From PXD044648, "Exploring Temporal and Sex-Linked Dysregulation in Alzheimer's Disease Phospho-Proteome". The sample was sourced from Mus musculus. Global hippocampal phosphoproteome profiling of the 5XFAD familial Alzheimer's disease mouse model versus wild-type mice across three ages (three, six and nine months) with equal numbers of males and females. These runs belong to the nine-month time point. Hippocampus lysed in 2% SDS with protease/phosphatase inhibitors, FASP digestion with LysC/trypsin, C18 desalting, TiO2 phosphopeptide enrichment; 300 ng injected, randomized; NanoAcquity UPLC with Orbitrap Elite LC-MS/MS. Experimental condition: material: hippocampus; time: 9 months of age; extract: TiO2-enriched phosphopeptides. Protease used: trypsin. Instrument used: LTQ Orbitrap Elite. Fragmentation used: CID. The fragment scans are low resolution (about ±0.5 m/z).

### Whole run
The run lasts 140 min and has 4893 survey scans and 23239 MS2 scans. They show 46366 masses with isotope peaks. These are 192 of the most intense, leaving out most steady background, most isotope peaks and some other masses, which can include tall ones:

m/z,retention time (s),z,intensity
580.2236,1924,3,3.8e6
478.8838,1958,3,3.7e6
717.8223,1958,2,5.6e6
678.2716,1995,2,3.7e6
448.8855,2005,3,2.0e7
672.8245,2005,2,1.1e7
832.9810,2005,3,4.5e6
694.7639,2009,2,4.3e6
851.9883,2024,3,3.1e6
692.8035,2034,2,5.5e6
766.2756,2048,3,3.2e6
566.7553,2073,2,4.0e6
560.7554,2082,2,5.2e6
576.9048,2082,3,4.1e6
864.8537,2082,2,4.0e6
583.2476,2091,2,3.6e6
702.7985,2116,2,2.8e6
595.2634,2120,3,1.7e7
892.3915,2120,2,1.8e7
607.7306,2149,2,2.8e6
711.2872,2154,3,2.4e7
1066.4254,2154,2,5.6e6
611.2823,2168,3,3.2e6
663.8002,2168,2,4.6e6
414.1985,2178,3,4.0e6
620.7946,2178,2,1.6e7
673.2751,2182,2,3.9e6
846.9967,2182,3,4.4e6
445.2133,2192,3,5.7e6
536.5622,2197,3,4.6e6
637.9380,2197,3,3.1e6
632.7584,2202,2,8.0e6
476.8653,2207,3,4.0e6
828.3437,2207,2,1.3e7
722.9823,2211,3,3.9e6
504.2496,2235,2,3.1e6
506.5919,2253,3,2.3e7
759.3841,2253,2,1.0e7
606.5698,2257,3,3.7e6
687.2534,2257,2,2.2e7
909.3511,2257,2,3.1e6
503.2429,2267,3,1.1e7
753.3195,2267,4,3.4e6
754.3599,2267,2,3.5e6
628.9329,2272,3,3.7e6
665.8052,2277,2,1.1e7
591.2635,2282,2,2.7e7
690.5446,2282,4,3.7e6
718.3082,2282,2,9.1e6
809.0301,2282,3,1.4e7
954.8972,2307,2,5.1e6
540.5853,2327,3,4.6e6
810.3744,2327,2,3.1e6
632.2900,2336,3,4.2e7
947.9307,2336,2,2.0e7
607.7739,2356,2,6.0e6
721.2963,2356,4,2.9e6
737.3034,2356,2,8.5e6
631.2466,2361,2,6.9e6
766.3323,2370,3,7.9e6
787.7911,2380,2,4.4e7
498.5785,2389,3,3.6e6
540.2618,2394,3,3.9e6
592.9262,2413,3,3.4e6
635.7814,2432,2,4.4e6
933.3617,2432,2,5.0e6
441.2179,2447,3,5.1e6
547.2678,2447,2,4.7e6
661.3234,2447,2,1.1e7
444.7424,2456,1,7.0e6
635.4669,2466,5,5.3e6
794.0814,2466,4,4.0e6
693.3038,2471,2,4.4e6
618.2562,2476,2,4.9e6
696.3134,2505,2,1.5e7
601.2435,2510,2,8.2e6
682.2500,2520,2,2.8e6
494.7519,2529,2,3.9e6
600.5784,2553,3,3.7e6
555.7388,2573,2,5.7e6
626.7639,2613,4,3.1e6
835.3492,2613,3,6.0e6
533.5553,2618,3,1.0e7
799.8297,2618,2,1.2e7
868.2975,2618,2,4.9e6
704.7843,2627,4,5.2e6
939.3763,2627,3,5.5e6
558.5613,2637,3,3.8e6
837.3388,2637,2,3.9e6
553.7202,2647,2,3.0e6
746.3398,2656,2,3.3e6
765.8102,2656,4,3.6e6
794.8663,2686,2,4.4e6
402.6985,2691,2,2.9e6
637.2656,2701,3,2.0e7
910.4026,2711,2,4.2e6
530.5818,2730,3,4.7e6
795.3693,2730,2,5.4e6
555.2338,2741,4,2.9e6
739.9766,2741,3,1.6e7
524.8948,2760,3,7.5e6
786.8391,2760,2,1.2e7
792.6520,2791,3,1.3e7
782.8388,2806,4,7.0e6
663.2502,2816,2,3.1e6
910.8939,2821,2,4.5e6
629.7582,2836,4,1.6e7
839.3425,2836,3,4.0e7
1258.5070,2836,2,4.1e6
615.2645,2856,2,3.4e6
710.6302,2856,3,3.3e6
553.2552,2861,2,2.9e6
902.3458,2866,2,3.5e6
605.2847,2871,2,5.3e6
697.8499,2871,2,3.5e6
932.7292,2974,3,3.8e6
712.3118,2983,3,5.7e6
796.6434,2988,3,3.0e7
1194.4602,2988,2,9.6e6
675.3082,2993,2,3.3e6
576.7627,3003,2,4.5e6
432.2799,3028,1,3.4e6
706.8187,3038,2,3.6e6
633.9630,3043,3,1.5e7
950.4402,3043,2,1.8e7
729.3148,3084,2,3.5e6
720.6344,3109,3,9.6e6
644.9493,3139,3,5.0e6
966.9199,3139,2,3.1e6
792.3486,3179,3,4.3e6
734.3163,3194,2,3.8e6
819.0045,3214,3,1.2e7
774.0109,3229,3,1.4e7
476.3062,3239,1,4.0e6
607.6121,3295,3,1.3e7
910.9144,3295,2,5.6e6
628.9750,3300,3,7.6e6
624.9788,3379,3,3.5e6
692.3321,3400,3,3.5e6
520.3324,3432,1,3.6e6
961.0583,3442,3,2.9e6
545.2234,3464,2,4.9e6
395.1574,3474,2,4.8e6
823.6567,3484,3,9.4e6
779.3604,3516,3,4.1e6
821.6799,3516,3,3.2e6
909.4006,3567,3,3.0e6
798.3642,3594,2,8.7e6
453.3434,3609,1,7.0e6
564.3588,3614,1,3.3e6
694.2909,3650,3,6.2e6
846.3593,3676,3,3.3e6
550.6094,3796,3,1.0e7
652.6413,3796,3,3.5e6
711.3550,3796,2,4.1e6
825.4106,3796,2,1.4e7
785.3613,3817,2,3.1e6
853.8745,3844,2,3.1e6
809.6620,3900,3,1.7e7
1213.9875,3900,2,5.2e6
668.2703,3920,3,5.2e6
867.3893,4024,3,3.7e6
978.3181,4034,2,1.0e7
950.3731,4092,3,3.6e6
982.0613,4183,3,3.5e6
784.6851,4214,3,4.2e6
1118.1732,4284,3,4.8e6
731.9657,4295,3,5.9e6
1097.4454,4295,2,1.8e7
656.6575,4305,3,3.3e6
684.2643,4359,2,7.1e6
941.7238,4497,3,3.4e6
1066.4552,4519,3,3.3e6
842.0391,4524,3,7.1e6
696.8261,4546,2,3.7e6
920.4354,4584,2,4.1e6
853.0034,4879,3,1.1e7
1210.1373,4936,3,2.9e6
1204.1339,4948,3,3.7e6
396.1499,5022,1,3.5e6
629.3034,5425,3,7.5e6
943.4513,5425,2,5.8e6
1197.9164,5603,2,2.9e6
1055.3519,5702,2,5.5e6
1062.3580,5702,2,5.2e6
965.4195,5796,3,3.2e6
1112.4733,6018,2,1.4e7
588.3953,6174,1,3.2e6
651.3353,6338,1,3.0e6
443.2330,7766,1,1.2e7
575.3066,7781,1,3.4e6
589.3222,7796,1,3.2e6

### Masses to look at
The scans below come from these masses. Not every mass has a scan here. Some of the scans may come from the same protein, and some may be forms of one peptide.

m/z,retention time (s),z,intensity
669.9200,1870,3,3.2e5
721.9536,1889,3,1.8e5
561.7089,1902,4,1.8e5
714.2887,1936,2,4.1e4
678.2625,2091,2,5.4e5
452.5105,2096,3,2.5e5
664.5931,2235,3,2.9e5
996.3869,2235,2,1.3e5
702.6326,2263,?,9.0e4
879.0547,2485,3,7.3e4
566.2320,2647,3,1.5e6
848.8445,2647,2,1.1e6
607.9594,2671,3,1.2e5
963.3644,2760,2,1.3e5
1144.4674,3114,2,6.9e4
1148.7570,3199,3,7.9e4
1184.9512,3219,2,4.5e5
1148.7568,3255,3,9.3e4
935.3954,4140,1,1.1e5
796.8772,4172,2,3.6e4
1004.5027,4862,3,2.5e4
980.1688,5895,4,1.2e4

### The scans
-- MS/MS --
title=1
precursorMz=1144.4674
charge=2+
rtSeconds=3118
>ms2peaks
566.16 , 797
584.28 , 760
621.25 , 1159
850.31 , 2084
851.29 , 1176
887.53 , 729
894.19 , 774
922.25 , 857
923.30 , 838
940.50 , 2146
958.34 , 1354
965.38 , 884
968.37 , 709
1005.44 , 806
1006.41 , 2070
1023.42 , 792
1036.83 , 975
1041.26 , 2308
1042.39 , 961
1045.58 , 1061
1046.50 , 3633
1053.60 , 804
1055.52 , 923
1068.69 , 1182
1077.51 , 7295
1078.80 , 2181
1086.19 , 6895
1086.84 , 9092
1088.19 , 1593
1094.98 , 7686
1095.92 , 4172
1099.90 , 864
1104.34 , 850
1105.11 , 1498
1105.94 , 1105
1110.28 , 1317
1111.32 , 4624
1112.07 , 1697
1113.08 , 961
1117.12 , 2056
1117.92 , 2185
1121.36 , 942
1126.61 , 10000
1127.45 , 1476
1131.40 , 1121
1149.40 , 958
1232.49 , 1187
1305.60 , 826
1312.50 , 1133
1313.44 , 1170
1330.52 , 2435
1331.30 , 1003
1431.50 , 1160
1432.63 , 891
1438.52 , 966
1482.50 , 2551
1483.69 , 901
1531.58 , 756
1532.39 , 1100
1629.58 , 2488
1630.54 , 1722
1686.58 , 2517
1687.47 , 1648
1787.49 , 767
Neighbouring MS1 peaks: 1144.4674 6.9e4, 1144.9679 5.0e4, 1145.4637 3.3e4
Assigned peaks: y5 = 621.25 | y7 +TQ = 850.31 | y8 +D = 965.38 | y10 +PS = 1149.40 | y11 +T(ph) = 1330.52 | y12 +T = 1431.50 | y13 +T = 1532.39 | y14 +P = 1629.58 | y15 +G = 1686.58 | y16 +T = 1787.49 | y16++ = 894.19 | b9 = 958.34 | b13 = 1438.52 | y10-H2O = 1131.40 | y10-H2O++ = 566.16 | y11-H3PO4 = 1232.49 | y11-H2O = 1312.50 | y11-NH3 = 1313.44 | y14-H3PO4 = 1531.58 | b5-H2O = 584.28 | b9-H2O = 940.50 | b10-H3PO4 = 1041.26 | b10-H2O = 1121.36 | precursor-H3PO4++ = 1094.98 | y7 M+1 = 851.29 | b10-H3PO4 M+1 = 1042.39 | y12 M+1 = 1432.63 | y14 M+1 = 1630.54 | y15 M+1 = 1687.47
Peptide call: EENQTGPTTT(ph)PSDTQDLDMK
Reliability: fairly high

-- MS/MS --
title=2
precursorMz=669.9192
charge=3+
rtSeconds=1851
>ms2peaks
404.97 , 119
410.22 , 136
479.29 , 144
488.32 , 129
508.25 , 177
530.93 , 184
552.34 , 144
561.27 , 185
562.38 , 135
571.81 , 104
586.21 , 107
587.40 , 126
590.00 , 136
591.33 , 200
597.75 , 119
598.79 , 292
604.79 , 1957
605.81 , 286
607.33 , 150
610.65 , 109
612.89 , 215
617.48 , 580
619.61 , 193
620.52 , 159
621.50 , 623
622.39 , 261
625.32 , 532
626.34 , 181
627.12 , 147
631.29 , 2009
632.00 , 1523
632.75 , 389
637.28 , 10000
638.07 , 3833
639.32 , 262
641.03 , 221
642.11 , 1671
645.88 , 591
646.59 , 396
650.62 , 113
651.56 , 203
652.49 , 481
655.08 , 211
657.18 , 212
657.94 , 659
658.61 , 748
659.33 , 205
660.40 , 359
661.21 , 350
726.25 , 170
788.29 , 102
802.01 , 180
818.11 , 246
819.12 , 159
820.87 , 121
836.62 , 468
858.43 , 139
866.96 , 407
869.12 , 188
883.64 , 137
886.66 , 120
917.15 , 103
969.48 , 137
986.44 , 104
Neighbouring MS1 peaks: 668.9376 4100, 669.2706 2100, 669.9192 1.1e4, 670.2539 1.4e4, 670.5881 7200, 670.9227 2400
Assigned peaks: y11++ = 659.33 | b14++ = 866.96 | y14-H3PO4++ = 836.62 | b14-H3PO4++ = 818.11 | precursor-H3PO4+++ = 637.28
Peptide call: THS(ph)REQSSQES(ph)GEETR
Reliability: very low
Not ruled out: THS(ph)REQS(ph)SQESGEETR [very low]; THS(ph)REQSS(ph)QESGEETR [very low]; T(ph)HSREQSSQES(ph)GEETR [very low]
The peaks do not settle the modification site.

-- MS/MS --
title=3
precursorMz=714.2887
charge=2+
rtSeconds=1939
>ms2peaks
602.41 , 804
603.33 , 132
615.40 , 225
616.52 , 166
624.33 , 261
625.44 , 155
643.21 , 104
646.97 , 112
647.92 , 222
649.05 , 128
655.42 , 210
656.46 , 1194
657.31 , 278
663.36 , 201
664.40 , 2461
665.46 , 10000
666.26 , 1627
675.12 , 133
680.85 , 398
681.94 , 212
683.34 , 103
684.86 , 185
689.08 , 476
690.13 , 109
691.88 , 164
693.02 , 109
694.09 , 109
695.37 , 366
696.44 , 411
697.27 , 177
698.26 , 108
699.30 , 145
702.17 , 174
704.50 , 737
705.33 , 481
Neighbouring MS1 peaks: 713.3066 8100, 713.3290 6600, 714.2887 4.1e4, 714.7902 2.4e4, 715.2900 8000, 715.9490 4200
Assigned peaks: none
Peptide call: unassigned

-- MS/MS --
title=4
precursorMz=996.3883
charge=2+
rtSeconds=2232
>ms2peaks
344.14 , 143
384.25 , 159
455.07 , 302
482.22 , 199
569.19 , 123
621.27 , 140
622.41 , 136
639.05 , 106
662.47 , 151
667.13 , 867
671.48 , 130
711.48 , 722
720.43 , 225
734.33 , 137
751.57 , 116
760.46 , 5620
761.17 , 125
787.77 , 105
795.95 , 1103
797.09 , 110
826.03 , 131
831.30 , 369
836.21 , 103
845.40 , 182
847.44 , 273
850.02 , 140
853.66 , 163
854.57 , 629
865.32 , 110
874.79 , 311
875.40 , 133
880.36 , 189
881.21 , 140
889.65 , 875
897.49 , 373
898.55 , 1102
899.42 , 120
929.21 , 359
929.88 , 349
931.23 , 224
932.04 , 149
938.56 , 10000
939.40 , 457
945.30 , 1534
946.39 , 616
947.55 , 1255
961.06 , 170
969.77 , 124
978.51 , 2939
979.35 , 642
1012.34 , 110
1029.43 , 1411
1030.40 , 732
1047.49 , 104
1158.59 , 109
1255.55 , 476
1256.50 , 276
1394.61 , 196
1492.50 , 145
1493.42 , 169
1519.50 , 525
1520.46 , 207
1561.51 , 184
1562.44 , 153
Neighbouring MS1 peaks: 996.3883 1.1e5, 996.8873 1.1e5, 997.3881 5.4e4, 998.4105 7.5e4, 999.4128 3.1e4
Assigned peaks: y8 = 945.30 | y13 = 1519.50 | y13++ = 760.46 | y14++ +A = 795.95 | y8-H3PO4 = 847.44 | b10-H2O = 1029.43 | precursor-H3PO4++ = 947.55 | y8 M+1 = 946.39 | y13 M+1 = 1520.46
Peptide call: ENSAAPS(ph)PGRPQS(ph)AS(ph)PAK
Reliability: high

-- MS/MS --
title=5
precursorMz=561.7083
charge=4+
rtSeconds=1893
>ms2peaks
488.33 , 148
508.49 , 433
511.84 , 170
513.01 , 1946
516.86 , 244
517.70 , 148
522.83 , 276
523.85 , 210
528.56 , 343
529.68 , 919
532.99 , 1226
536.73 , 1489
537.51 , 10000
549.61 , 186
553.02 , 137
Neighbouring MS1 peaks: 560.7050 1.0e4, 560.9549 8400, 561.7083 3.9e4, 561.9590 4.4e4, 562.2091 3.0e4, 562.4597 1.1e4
Assigned peaks: none
Peptide call: no peptide assigned

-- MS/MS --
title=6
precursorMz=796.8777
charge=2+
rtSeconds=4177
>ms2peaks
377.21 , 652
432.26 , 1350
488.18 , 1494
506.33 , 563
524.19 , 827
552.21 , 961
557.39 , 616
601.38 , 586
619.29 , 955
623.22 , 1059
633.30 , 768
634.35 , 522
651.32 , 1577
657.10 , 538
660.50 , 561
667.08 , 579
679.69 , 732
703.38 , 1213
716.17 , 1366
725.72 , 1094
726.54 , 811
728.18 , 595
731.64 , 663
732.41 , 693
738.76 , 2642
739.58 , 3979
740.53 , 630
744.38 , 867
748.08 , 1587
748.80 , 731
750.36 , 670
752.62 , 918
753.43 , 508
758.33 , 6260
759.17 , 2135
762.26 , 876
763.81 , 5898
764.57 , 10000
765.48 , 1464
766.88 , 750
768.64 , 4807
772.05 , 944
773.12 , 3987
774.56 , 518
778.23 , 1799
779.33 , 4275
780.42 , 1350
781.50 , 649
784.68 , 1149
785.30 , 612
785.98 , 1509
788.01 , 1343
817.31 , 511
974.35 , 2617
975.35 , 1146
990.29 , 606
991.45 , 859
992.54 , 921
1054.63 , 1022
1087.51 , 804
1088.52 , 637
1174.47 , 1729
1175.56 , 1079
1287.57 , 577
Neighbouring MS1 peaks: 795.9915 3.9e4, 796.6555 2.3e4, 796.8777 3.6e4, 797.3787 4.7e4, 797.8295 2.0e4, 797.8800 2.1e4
Assigned peaks: y3 +TEK = 377.21 | y5 +S(ph)L = 657.10 | y6 +T = 758.33 | y8 +SE = 974.35 | y9 +L = 1087.51 | y10 +S = 1174.47 | y11 +L = 1287.57 | y12++ +A = 679.69 | b5 = 506.33 | b6 +L = 619.29 | y6-H3PO4 = 660.50 | b5-H2O = 488.18 | b6-H2O = 601.38 | b8-H2O = 817.31 | precursor-H3PO4++ = 748.08 | precursor-H2O++ = 788.01 | y6 M+1 = 759.17 | y8 M+1 = 975.35 | y9 M+1 = 1088.52 | y10 M+1 = 1175.56
Peptide call: YAALSLSETS(ph)LTEK
Reliability: low
Not ruled out: YAALSLSET(ph)SLTEK [very low]; YAALSLSETSLT(ph)EK [very low]; YAALSLS(ph)ETSLTEK [very low]
The peaks do not settle the modification site.

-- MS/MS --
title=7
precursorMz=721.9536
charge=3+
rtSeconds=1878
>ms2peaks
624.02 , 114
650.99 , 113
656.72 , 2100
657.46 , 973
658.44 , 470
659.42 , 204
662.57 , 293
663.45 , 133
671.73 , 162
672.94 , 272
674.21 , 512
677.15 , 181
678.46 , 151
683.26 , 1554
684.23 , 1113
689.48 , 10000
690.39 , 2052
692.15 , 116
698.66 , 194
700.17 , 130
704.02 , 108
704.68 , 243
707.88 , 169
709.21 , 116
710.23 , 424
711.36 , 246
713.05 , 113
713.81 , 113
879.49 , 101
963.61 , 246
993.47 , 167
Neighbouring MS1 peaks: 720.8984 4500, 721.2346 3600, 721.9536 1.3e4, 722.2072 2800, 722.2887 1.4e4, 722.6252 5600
Assigned peaks: y15++ = 963.61 | b5-NH3 = 674.21 | precursor-H3PO4+++ = 689.48
Peptide call: THS(ph)REQSSQES(ph)GEETRR
Reliability: very low
Not ruled out: THS(ph)REQSS(ph)QESGEETRR [very low]; THS(ph)REQS(ph)SQESGEETRR [very low]; THSREQS(ph)SQES(ph)GEETRR [very low]
The peaks do not settle the modification site.

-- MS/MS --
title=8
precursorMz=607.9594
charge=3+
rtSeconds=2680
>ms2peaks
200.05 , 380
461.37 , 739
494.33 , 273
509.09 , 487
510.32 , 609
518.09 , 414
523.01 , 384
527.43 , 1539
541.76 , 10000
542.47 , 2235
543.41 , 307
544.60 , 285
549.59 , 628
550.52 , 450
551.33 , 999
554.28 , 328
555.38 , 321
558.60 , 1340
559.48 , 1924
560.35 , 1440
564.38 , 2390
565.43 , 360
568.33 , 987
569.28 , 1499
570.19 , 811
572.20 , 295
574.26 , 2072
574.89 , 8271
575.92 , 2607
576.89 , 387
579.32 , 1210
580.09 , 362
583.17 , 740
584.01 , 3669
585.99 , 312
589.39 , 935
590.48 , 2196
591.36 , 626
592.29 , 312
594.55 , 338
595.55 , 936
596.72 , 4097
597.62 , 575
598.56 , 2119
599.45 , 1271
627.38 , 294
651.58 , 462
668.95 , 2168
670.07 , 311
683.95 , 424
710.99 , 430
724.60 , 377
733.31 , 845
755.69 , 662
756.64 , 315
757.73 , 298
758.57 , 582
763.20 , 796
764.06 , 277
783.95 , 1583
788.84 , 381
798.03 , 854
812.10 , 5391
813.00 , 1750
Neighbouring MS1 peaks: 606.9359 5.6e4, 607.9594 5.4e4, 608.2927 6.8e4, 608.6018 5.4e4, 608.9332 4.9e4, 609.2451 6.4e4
Assigned peaks: none
Peptide call: unassigned

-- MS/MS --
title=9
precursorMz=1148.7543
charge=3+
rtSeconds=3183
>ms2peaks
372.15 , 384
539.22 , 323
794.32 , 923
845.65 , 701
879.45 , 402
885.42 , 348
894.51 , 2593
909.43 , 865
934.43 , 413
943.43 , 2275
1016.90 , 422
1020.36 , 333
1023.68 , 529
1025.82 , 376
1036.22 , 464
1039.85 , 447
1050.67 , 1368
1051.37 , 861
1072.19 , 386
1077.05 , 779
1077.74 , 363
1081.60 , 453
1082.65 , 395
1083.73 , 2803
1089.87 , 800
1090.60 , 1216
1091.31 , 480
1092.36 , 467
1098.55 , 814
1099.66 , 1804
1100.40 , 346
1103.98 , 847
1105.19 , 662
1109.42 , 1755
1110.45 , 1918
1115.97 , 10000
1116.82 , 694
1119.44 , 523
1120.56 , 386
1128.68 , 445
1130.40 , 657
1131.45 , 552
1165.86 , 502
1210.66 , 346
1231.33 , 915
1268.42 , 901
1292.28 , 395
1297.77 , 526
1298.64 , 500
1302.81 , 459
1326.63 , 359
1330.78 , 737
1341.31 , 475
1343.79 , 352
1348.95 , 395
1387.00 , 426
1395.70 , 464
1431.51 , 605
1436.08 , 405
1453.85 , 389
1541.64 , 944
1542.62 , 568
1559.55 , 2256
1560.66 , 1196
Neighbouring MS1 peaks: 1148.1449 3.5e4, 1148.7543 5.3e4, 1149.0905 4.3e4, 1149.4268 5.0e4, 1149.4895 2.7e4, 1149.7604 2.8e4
Assigned peaks: y3 +PQK = 372.15 | y4 +S(ph) = 539.22 | y7 +PSA = 794.32 | y8 +D = 909.43 | y11 +TEE = 1268.42 | y16++ = 943.43 | y24++ = 1387.00 | b14 = 1431.51 | b15 +Q = 1559.55 | y9-H2O = 1020.36 | y21-H3PO4++ = 1165.86 | b15-H2O = 1541.64 | b20-H3PO4++ = 1039.85 | b21-H3PO4++ = 1090.60 | b21-H2O++ = 1130.40 | y16-H3PO4++ or y15++ = 894.51 | precursor-H3PO4+++ = 1115.97 | b15 M+1 = 1560.66
Peptide call: ELVGDTGSQEGDNEQPS(ph)GS(ph)ETEEDPSAS(ph)PQK
Reliability: low
Not ruled out: ELVGDTGSQEGDNEQPS(ph)GSET(ph)EEDPSAS(ph)PQK [very low]; ELVGDTGSQEGDNEQPSGS(ph)ET(ph)EEDPSAS(ph)PQK [very low]
The peaks do not settle the modification site.

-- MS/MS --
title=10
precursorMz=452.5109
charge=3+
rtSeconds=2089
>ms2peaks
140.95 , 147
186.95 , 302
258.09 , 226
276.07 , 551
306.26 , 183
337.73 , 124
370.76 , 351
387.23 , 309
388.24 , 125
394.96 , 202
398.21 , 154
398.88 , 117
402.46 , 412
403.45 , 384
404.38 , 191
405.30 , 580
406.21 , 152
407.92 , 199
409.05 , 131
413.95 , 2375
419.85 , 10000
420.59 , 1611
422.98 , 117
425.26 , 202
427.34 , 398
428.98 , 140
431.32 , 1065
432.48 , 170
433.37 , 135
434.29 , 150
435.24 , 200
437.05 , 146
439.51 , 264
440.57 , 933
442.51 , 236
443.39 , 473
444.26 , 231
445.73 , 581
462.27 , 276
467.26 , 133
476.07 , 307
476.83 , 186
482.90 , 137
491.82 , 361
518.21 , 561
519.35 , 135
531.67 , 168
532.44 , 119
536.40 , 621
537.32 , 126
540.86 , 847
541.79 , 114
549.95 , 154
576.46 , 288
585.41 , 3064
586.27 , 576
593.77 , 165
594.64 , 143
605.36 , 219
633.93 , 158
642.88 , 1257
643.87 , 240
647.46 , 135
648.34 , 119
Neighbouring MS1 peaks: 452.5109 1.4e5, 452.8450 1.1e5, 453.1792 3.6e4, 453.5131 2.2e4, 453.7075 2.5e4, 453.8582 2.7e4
Assigned peaks: y2 +EK = 276.07 | y3 +E = 405.30 | y4 +L = 518.21 | y9++ = 585.41 | y10++ +D = 642.88 | b2 +AD = 186.95 | b4 +AH = 394.96 | b8++ = 476.07 | b10++ +EE = 605.36 | y9-H3PO4++ = 536.40 | b7-H3PO4++ = 370.76 | b8-H3PO4++ = 427.34 | b9-H3PO4++ = 491.82 | b9++ or y8-H2O++ = 540.86 | y3 M+1 = 406.21 | y4 M+1 = 519.35
Peptide call: ADAHS(ph)M(ox)ELEEK
Reliability: high

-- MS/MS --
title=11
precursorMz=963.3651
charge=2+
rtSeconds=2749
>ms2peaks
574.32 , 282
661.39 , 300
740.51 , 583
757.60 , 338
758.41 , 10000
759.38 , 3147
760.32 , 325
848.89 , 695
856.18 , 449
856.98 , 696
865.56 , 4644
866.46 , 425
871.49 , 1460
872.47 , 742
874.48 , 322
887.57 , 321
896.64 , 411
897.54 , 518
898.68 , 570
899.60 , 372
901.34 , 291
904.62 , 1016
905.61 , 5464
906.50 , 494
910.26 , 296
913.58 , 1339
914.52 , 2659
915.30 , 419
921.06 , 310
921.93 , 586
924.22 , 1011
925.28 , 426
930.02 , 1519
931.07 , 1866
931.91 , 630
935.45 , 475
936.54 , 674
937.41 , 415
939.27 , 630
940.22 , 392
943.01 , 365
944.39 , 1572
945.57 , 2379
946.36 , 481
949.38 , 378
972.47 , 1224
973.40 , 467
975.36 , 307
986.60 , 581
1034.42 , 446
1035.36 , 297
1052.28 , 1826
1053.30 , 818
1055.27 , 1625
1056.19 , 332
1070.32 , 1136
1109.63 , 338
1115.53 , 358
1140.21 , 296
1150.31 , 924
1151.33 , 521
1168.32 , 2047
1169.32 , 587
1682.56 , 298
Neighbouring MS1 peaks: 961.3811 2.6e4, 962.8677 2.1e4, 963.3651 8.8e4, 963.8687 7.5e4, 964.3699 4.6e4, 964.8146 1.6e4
Assigned peaks: y5 = 574.32 | y6 +S = 661.39 | y7 +P = 758.41 | y8 +L = 871.49 | y9 +D = 986.60 | y10 +E = 1115.53 | y14++ = 848.89 | b8 = 1055.27 | b9 +L = 1168.32 | b14 = 1682.56 | y7-H2O = 740.51 | b9-H3PO4 = 1070.32 | b9-H2O = 1150.31 | precursor-H3PO4++ = 914.52 | y7 M+1 = 759.38 | y8 M+1 = 872.47 | b8 M+1 = 1056.19 | b9 M+1 = 1169.32
Peptide call: TQS(ph)SS(ph)C(cam)EDLPSTTQPK
Reliability: very low
Not ruled out: TQS(ph)S(ph)SC(cam)EDLPSTTQPK [very low]; TQSS(ph)S(ph)C(cam)EDLPSTTQPK [very low]
The peaks do not settle the modification site.

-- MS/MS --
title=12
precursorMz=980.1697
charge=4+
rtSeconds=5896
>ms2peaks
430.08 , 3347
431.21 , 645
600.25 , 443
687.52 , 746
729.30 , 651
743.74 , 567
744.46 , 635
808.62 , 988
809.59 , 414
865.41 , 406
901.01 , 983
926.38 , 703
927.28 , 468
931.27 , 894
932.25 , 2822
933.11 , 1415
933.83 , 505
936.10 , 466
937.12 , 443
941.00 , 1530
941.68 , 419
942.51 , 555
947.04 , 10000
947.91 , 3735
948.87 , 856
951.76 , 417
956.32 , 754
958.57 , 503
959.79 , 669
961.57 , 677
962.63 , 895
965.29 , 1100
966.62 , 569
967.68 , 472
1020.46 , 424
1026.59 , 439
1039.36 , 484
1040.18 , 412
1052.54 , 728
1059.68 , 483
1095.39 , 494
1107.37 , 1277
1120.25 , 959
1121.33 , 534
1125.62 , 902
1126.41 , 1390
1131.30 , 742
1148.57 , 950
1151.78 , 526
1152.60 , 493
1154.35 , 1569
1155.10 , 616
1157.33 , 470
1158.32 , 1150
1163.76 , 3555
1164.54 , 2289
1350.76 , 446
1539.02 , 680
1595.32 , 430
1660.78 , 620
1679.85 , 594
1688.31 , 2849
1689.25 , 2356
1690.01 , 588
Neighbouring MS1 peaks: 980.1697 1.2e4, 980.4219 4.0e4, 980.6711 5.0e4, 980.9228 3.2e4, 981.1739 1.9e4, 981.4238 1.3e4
Assigned peaks: y4 = 430.08 | y6 +GI = 600.25 | y7 +E = 729.30 | y18++ = 1059.68 | b9 = 965.29 | b12++ +FNF = 687.52 | b14++ +LE = 808.62 | b15++ +N = 865.41 | b16++ +A = 901.01 | b17++ +D = 958.57 | b23++ = 1350.76 | b27++ = 1595.32 | b29++ +EG = 1688.31 | y4 M+1 = 431.21
Peptide call: RPPGDVLETFNFLENADDS(ph)DEEENDM(ox)IEGIPEGK
Reliability: fairly high

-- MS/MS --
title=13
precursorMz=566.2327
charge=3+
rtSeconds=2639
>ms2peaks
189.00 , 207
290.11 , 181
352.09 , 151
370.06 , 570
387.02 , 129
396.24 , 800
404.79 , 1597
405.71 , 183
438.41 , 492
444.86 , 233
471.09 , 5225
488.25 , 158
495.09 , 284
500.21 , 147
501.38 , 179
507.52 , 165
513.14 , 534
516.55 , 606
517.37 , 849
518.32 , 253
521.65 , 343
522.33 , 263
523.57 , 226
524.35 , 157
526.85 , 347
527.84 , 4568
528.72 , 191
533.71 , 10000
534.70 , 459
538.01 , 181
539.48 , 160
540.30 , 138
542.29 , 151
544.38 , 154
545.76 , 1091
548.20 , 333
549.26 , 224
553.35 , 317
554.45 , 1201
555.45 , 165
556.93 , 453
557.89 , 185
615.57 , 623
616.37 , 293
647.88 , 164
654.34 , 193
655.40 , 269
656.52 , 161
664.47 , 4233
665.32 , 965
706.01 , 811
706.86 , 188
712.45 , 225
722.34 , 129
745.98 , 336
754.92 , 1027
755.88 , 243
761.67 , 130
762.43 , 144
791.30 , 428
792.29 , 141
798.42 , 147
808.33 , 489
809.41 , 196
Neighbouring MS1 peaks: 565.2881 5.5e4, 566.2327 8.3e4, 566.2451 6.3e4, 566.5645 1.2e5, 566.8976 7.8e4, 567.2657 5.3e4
Assigned peaks: y8 = 808.33 | y8++ = 404.79 | y12++ = 664.47 | y13++ +T(ph) = 754.92 | b2 +TS = 189.00 | b3 +T(ph) = 370.06 | b9++ = 522.33 | y10-H3PO4++ = 517.37 | y13-H3PO4++ = 706.01 | y13-H3PO4+++ = 471.09 | b5-H2O = 548.20 | b8-H3PO4++ = 444.86 | b7-H3PO4++ or y8-NH3++ = 396.24 | precursor-H3PO4+++ = 533.71 | y8 M+1 = 809.41
Peptide call: TST(ph)PVRS(ph)PGGSTMMK
Reliability: fairly high
Not ruled out: TST(ph)PVRSPGGS(ph)TMMK [very low]
The peaks do not settle the modification site.

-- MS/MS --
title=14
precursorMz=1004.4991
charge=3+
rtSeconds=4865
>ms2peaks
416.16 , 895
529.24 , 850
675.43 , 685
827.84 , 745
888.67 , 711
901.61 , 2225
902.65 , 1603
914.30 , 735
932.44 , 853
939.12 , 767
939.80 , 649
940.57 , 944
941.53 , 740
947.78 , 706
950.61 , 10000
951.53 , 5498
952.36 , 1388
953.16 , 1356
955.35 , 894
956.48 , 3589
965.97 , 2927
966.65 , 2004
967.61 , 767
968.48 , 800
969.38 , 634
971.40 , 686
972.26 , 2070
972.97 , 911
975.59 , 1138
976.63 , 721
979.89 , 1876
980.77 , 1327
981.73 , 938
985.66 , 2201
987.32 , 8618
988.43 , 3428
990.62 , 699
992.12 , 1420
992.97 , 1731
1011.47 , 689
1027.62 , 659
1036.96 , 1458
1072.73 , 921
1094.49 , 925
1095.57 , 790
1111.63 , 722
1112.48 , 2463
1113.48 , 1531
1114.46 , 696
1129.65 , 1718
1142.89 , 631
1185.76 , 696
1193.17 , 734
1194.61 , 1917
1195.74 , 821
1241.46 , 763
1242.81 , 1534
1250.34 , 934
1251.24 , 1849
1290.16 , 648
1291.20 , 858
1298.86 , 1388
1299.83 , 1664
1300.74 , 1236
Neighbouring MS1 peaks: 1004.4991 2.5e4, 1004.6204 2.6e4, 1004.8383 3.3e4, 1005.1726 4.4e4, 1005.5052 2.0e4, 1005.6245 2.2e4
Assigned peaks: y4 = 416.16 | y5 +L = 529.24 | y13++ = 675.43 | y18++ = 950.61 | y20++ +AT = 1036.96 | y22++ +DA = 1129.65 | b9 = 940.57 | b10 +A = 1011.47 | b11 +T = 1112.48 | b25++ = 1298.86 | y19-H2O++ = 992.12 | y20-H3PO4++ = 987.32 | y20-H2O++ = 1027.62 | b11-H2O = 1094.49 | b19-H2O++ = 985.66 | b24-H3PO4++ = 1193.17 | precursor-H3PO4+++ = 972.26 | b11-H2O M+1 = 1095.57 | b11 M+1 = 1113.48
Peptide call: AELVVIEDAATPREPAPLN(deam)GS(ph)AAELPATK
Reliability: low

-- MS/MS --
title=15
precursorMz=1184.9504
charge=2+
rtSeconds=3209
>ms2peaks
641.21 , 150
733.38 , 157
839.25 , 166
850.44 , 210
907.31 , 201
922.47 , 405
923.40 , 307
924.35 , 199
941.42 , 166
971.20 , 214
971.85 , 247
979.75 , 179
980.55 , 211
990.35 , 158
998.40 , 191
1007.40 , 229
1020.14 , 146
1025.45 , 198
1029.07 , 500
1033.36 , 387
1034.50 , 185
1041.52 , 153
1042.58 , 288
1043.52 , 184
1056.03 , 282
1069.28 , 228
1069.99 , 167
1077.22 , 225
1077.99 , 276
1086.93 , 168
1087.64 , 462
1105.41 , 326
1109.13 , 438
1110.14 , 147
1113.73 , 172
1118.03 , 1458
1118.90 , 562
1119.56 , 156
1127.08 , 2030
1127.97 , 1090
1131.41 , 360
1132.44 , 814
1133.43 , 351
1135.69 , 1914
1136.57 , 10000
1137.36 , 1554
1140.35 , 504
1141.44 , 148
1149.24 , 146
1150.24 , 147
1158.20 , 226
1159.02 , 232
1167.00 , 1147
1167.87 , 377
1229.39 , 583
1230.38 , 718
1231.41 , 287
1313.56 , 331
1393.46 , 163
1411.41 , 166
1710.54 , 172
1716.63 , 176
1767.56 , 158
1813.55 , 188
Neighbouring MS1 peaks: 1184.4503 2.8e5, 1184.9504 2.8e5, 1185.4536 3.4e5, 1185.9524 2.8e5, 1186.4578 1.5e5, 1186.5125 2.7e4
Assigned peaks: y7 = 850.44 | y9 +S(ph)D = 1132.44 | y10 +P = 1229.39 | y9-H3PO4 = 1034.50 | y10-H3PO4 = 1131.41 | y11-NH3 = 1313.56 | b6-H3PO4 = 641.21 | b8-H3PO4 = 839.25 | b10-H3PO4 = 1041.52 | precursor-H3PO4++ = 1135.69 | y9 M+1 = 1133.43
Peptide call: EENQT(ph)GPTTTPS(ph)DTQDLDMK as its M+1 isotope
Reliability: very low
Not ruled out: EENQTGPTTT(ph)PS(ph)DTQDLDMK as its M+1 isotope [very low]; EENQTGPT(ph)TTPS(ph)DTQDLDMK as its M+1 isotope [very low]; EENQTGPTT(ph)TPS(ph)DTQDLDMK as its M+1 isotope [very low]
The peaks do not settle the modification site.

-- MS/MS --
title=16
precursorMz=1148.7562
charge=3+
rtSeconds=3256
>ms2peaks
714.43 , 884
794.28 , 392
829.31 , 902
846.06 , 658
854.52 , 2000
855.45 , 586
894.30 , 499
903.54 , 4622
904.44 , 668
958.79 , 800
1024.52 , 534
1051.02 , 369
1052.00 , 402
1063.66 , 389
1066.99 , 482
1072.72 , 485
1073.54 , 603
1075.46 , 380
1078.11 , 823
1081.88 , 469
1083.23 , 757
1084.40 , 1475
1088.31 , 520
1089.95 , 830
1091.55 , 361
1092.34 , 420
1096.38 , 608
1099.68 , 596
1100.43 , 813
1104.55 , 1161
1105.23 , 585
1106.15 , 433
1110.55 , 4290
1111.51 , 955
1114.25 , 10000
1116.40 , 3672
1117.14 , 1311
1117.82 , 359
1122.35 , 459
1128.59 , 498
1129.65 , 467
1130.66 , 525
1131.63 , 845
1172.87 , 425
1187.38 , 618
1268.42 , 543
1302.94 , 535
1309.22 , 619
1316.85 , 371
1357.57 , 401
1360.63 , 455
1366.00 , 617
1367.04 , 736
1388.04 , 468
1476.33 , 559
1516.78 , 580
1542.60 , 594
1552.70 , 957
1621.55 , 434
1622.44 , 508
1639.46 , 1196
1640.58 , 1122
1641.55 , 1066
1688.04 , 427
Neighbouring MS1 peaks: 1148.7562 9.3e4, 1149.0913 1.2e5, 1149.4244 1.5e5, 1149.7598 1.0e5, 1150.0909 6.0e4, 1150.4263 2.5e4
Assigned peaks: y7 = 714.43 | y8 +D = 829.31 | b10 = 1096.38 | b12 +GD = 1268.42 | b15 +NEQ = 1639.46 | b15-H2O = 1621.55 | y16-H3PO4++ or y15++ = 854.52 | y16++ or b17-H3PO4++ = 903.54 | precursor-H3PO4+++ = 1116.40 | b15 M+1 = 1640.58
Peptide call: ELVGDTGS(ph)QEGDNEQPS(ph)GS(ph)ETEEDPSASPQK
Reliability: very low
Not ruled out: ELVGDTGS(ph)QEGDNEQPS(ph)GSET(ph)EEDPSASPQK [very low]; ELVGDT(ph)GSQEGDNEQPS(ph)GS(ph)ETEEDPSASPQK [very low]; ELVGDTGS(ph)QEGDNEQPSGS(ph)ET(ph)EEDPSASPQK [very low]
The peaks do not settle the modification site.

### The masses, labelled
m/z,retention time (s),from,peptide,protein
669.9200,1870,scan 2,THS(ph)REQSSQES(ph)GEETR (only a guess),"Chgb, if the peptide is right"
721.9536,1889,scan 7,THS(ph)REQSSQES(ph)GEETRR (only a guess),"Chgb, if the peptide is right"
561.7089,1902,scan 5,unassigned,-
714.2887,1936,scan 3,unassigned,-
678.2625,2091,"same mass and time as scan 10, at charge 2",ADAHS(ph)M(ox)ELEEK,Chgb
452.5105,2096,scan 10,ADAHS(ph)M(ox)ELEEK,Chgb
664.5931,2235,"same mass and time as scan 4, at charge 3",ENSAAPS(ph)PGRPQS(ph)AS(ph)PAK,Palm
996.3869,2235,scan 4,ENSAAPS(ph)PGRPQS(ph)AS(ph)PAK,Palm
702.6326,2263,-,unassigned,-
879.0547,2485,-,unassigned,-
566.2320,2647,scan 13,TST(ph)PVRS(ph)PGGSTMMK (site uncertain),Palm
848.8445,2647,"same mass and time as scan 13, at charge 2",TST(ph)PVRS(ph)PGGSTMMK (site uncertain),Palm
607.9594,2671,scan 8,unassigned,-
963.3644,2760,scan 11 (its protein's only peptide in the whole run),TQS(ph)SS(ph)C(cam)EDLPSTTQPK (site uncertain),Cask (rests on one peptide)
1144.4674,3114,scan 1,EENQTGPTTT(ph)PSDTQDLDMK,Palm
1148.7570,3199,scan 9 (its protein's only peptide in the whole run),ELVGDTGSQEGDNEQPS(ph)GS(ph)ETEEDPSAS(ph)PQK (uncertain),"Smim13, if the peptide is right (rests on one peptide)"
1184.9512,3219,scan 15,EENQT(ph)GPTTTPS(ph)DTQDLDMK as its M+1 isotope (only a guess),"Palm, if the peptide is right"
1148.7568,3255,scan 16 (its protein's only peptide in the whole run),ELVGDTGS(ph)QEGDNEQPS(ph)GS(ph)ETEEDPSASPQK (only a guess),"Smim13, if the peptide is right (rests on one peptide)"
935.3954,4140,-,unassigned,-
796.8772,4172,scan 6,YAALSLSETS(ph)LTEK (site uncertain),Ajm1
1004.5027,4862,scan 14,AELVVIEDAATPREPAPLN(deam)GS(ph)AAELPATK (only a guess),"Palm, if the peptide is right"
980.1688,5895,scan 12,RPPGDVLETFNFLENADDS(ph)DEEENDM(ox)IEGIPEGK,Strn3

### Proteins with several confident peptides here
- Scans 1, 4 and 13: 3 peptides of Paralemmin-1 (Palm, Q9Z0P4). These scans cover residues 110-127, 151-165 and 354-373 of its 383 residues. Scans 14 and 15 may belong here too.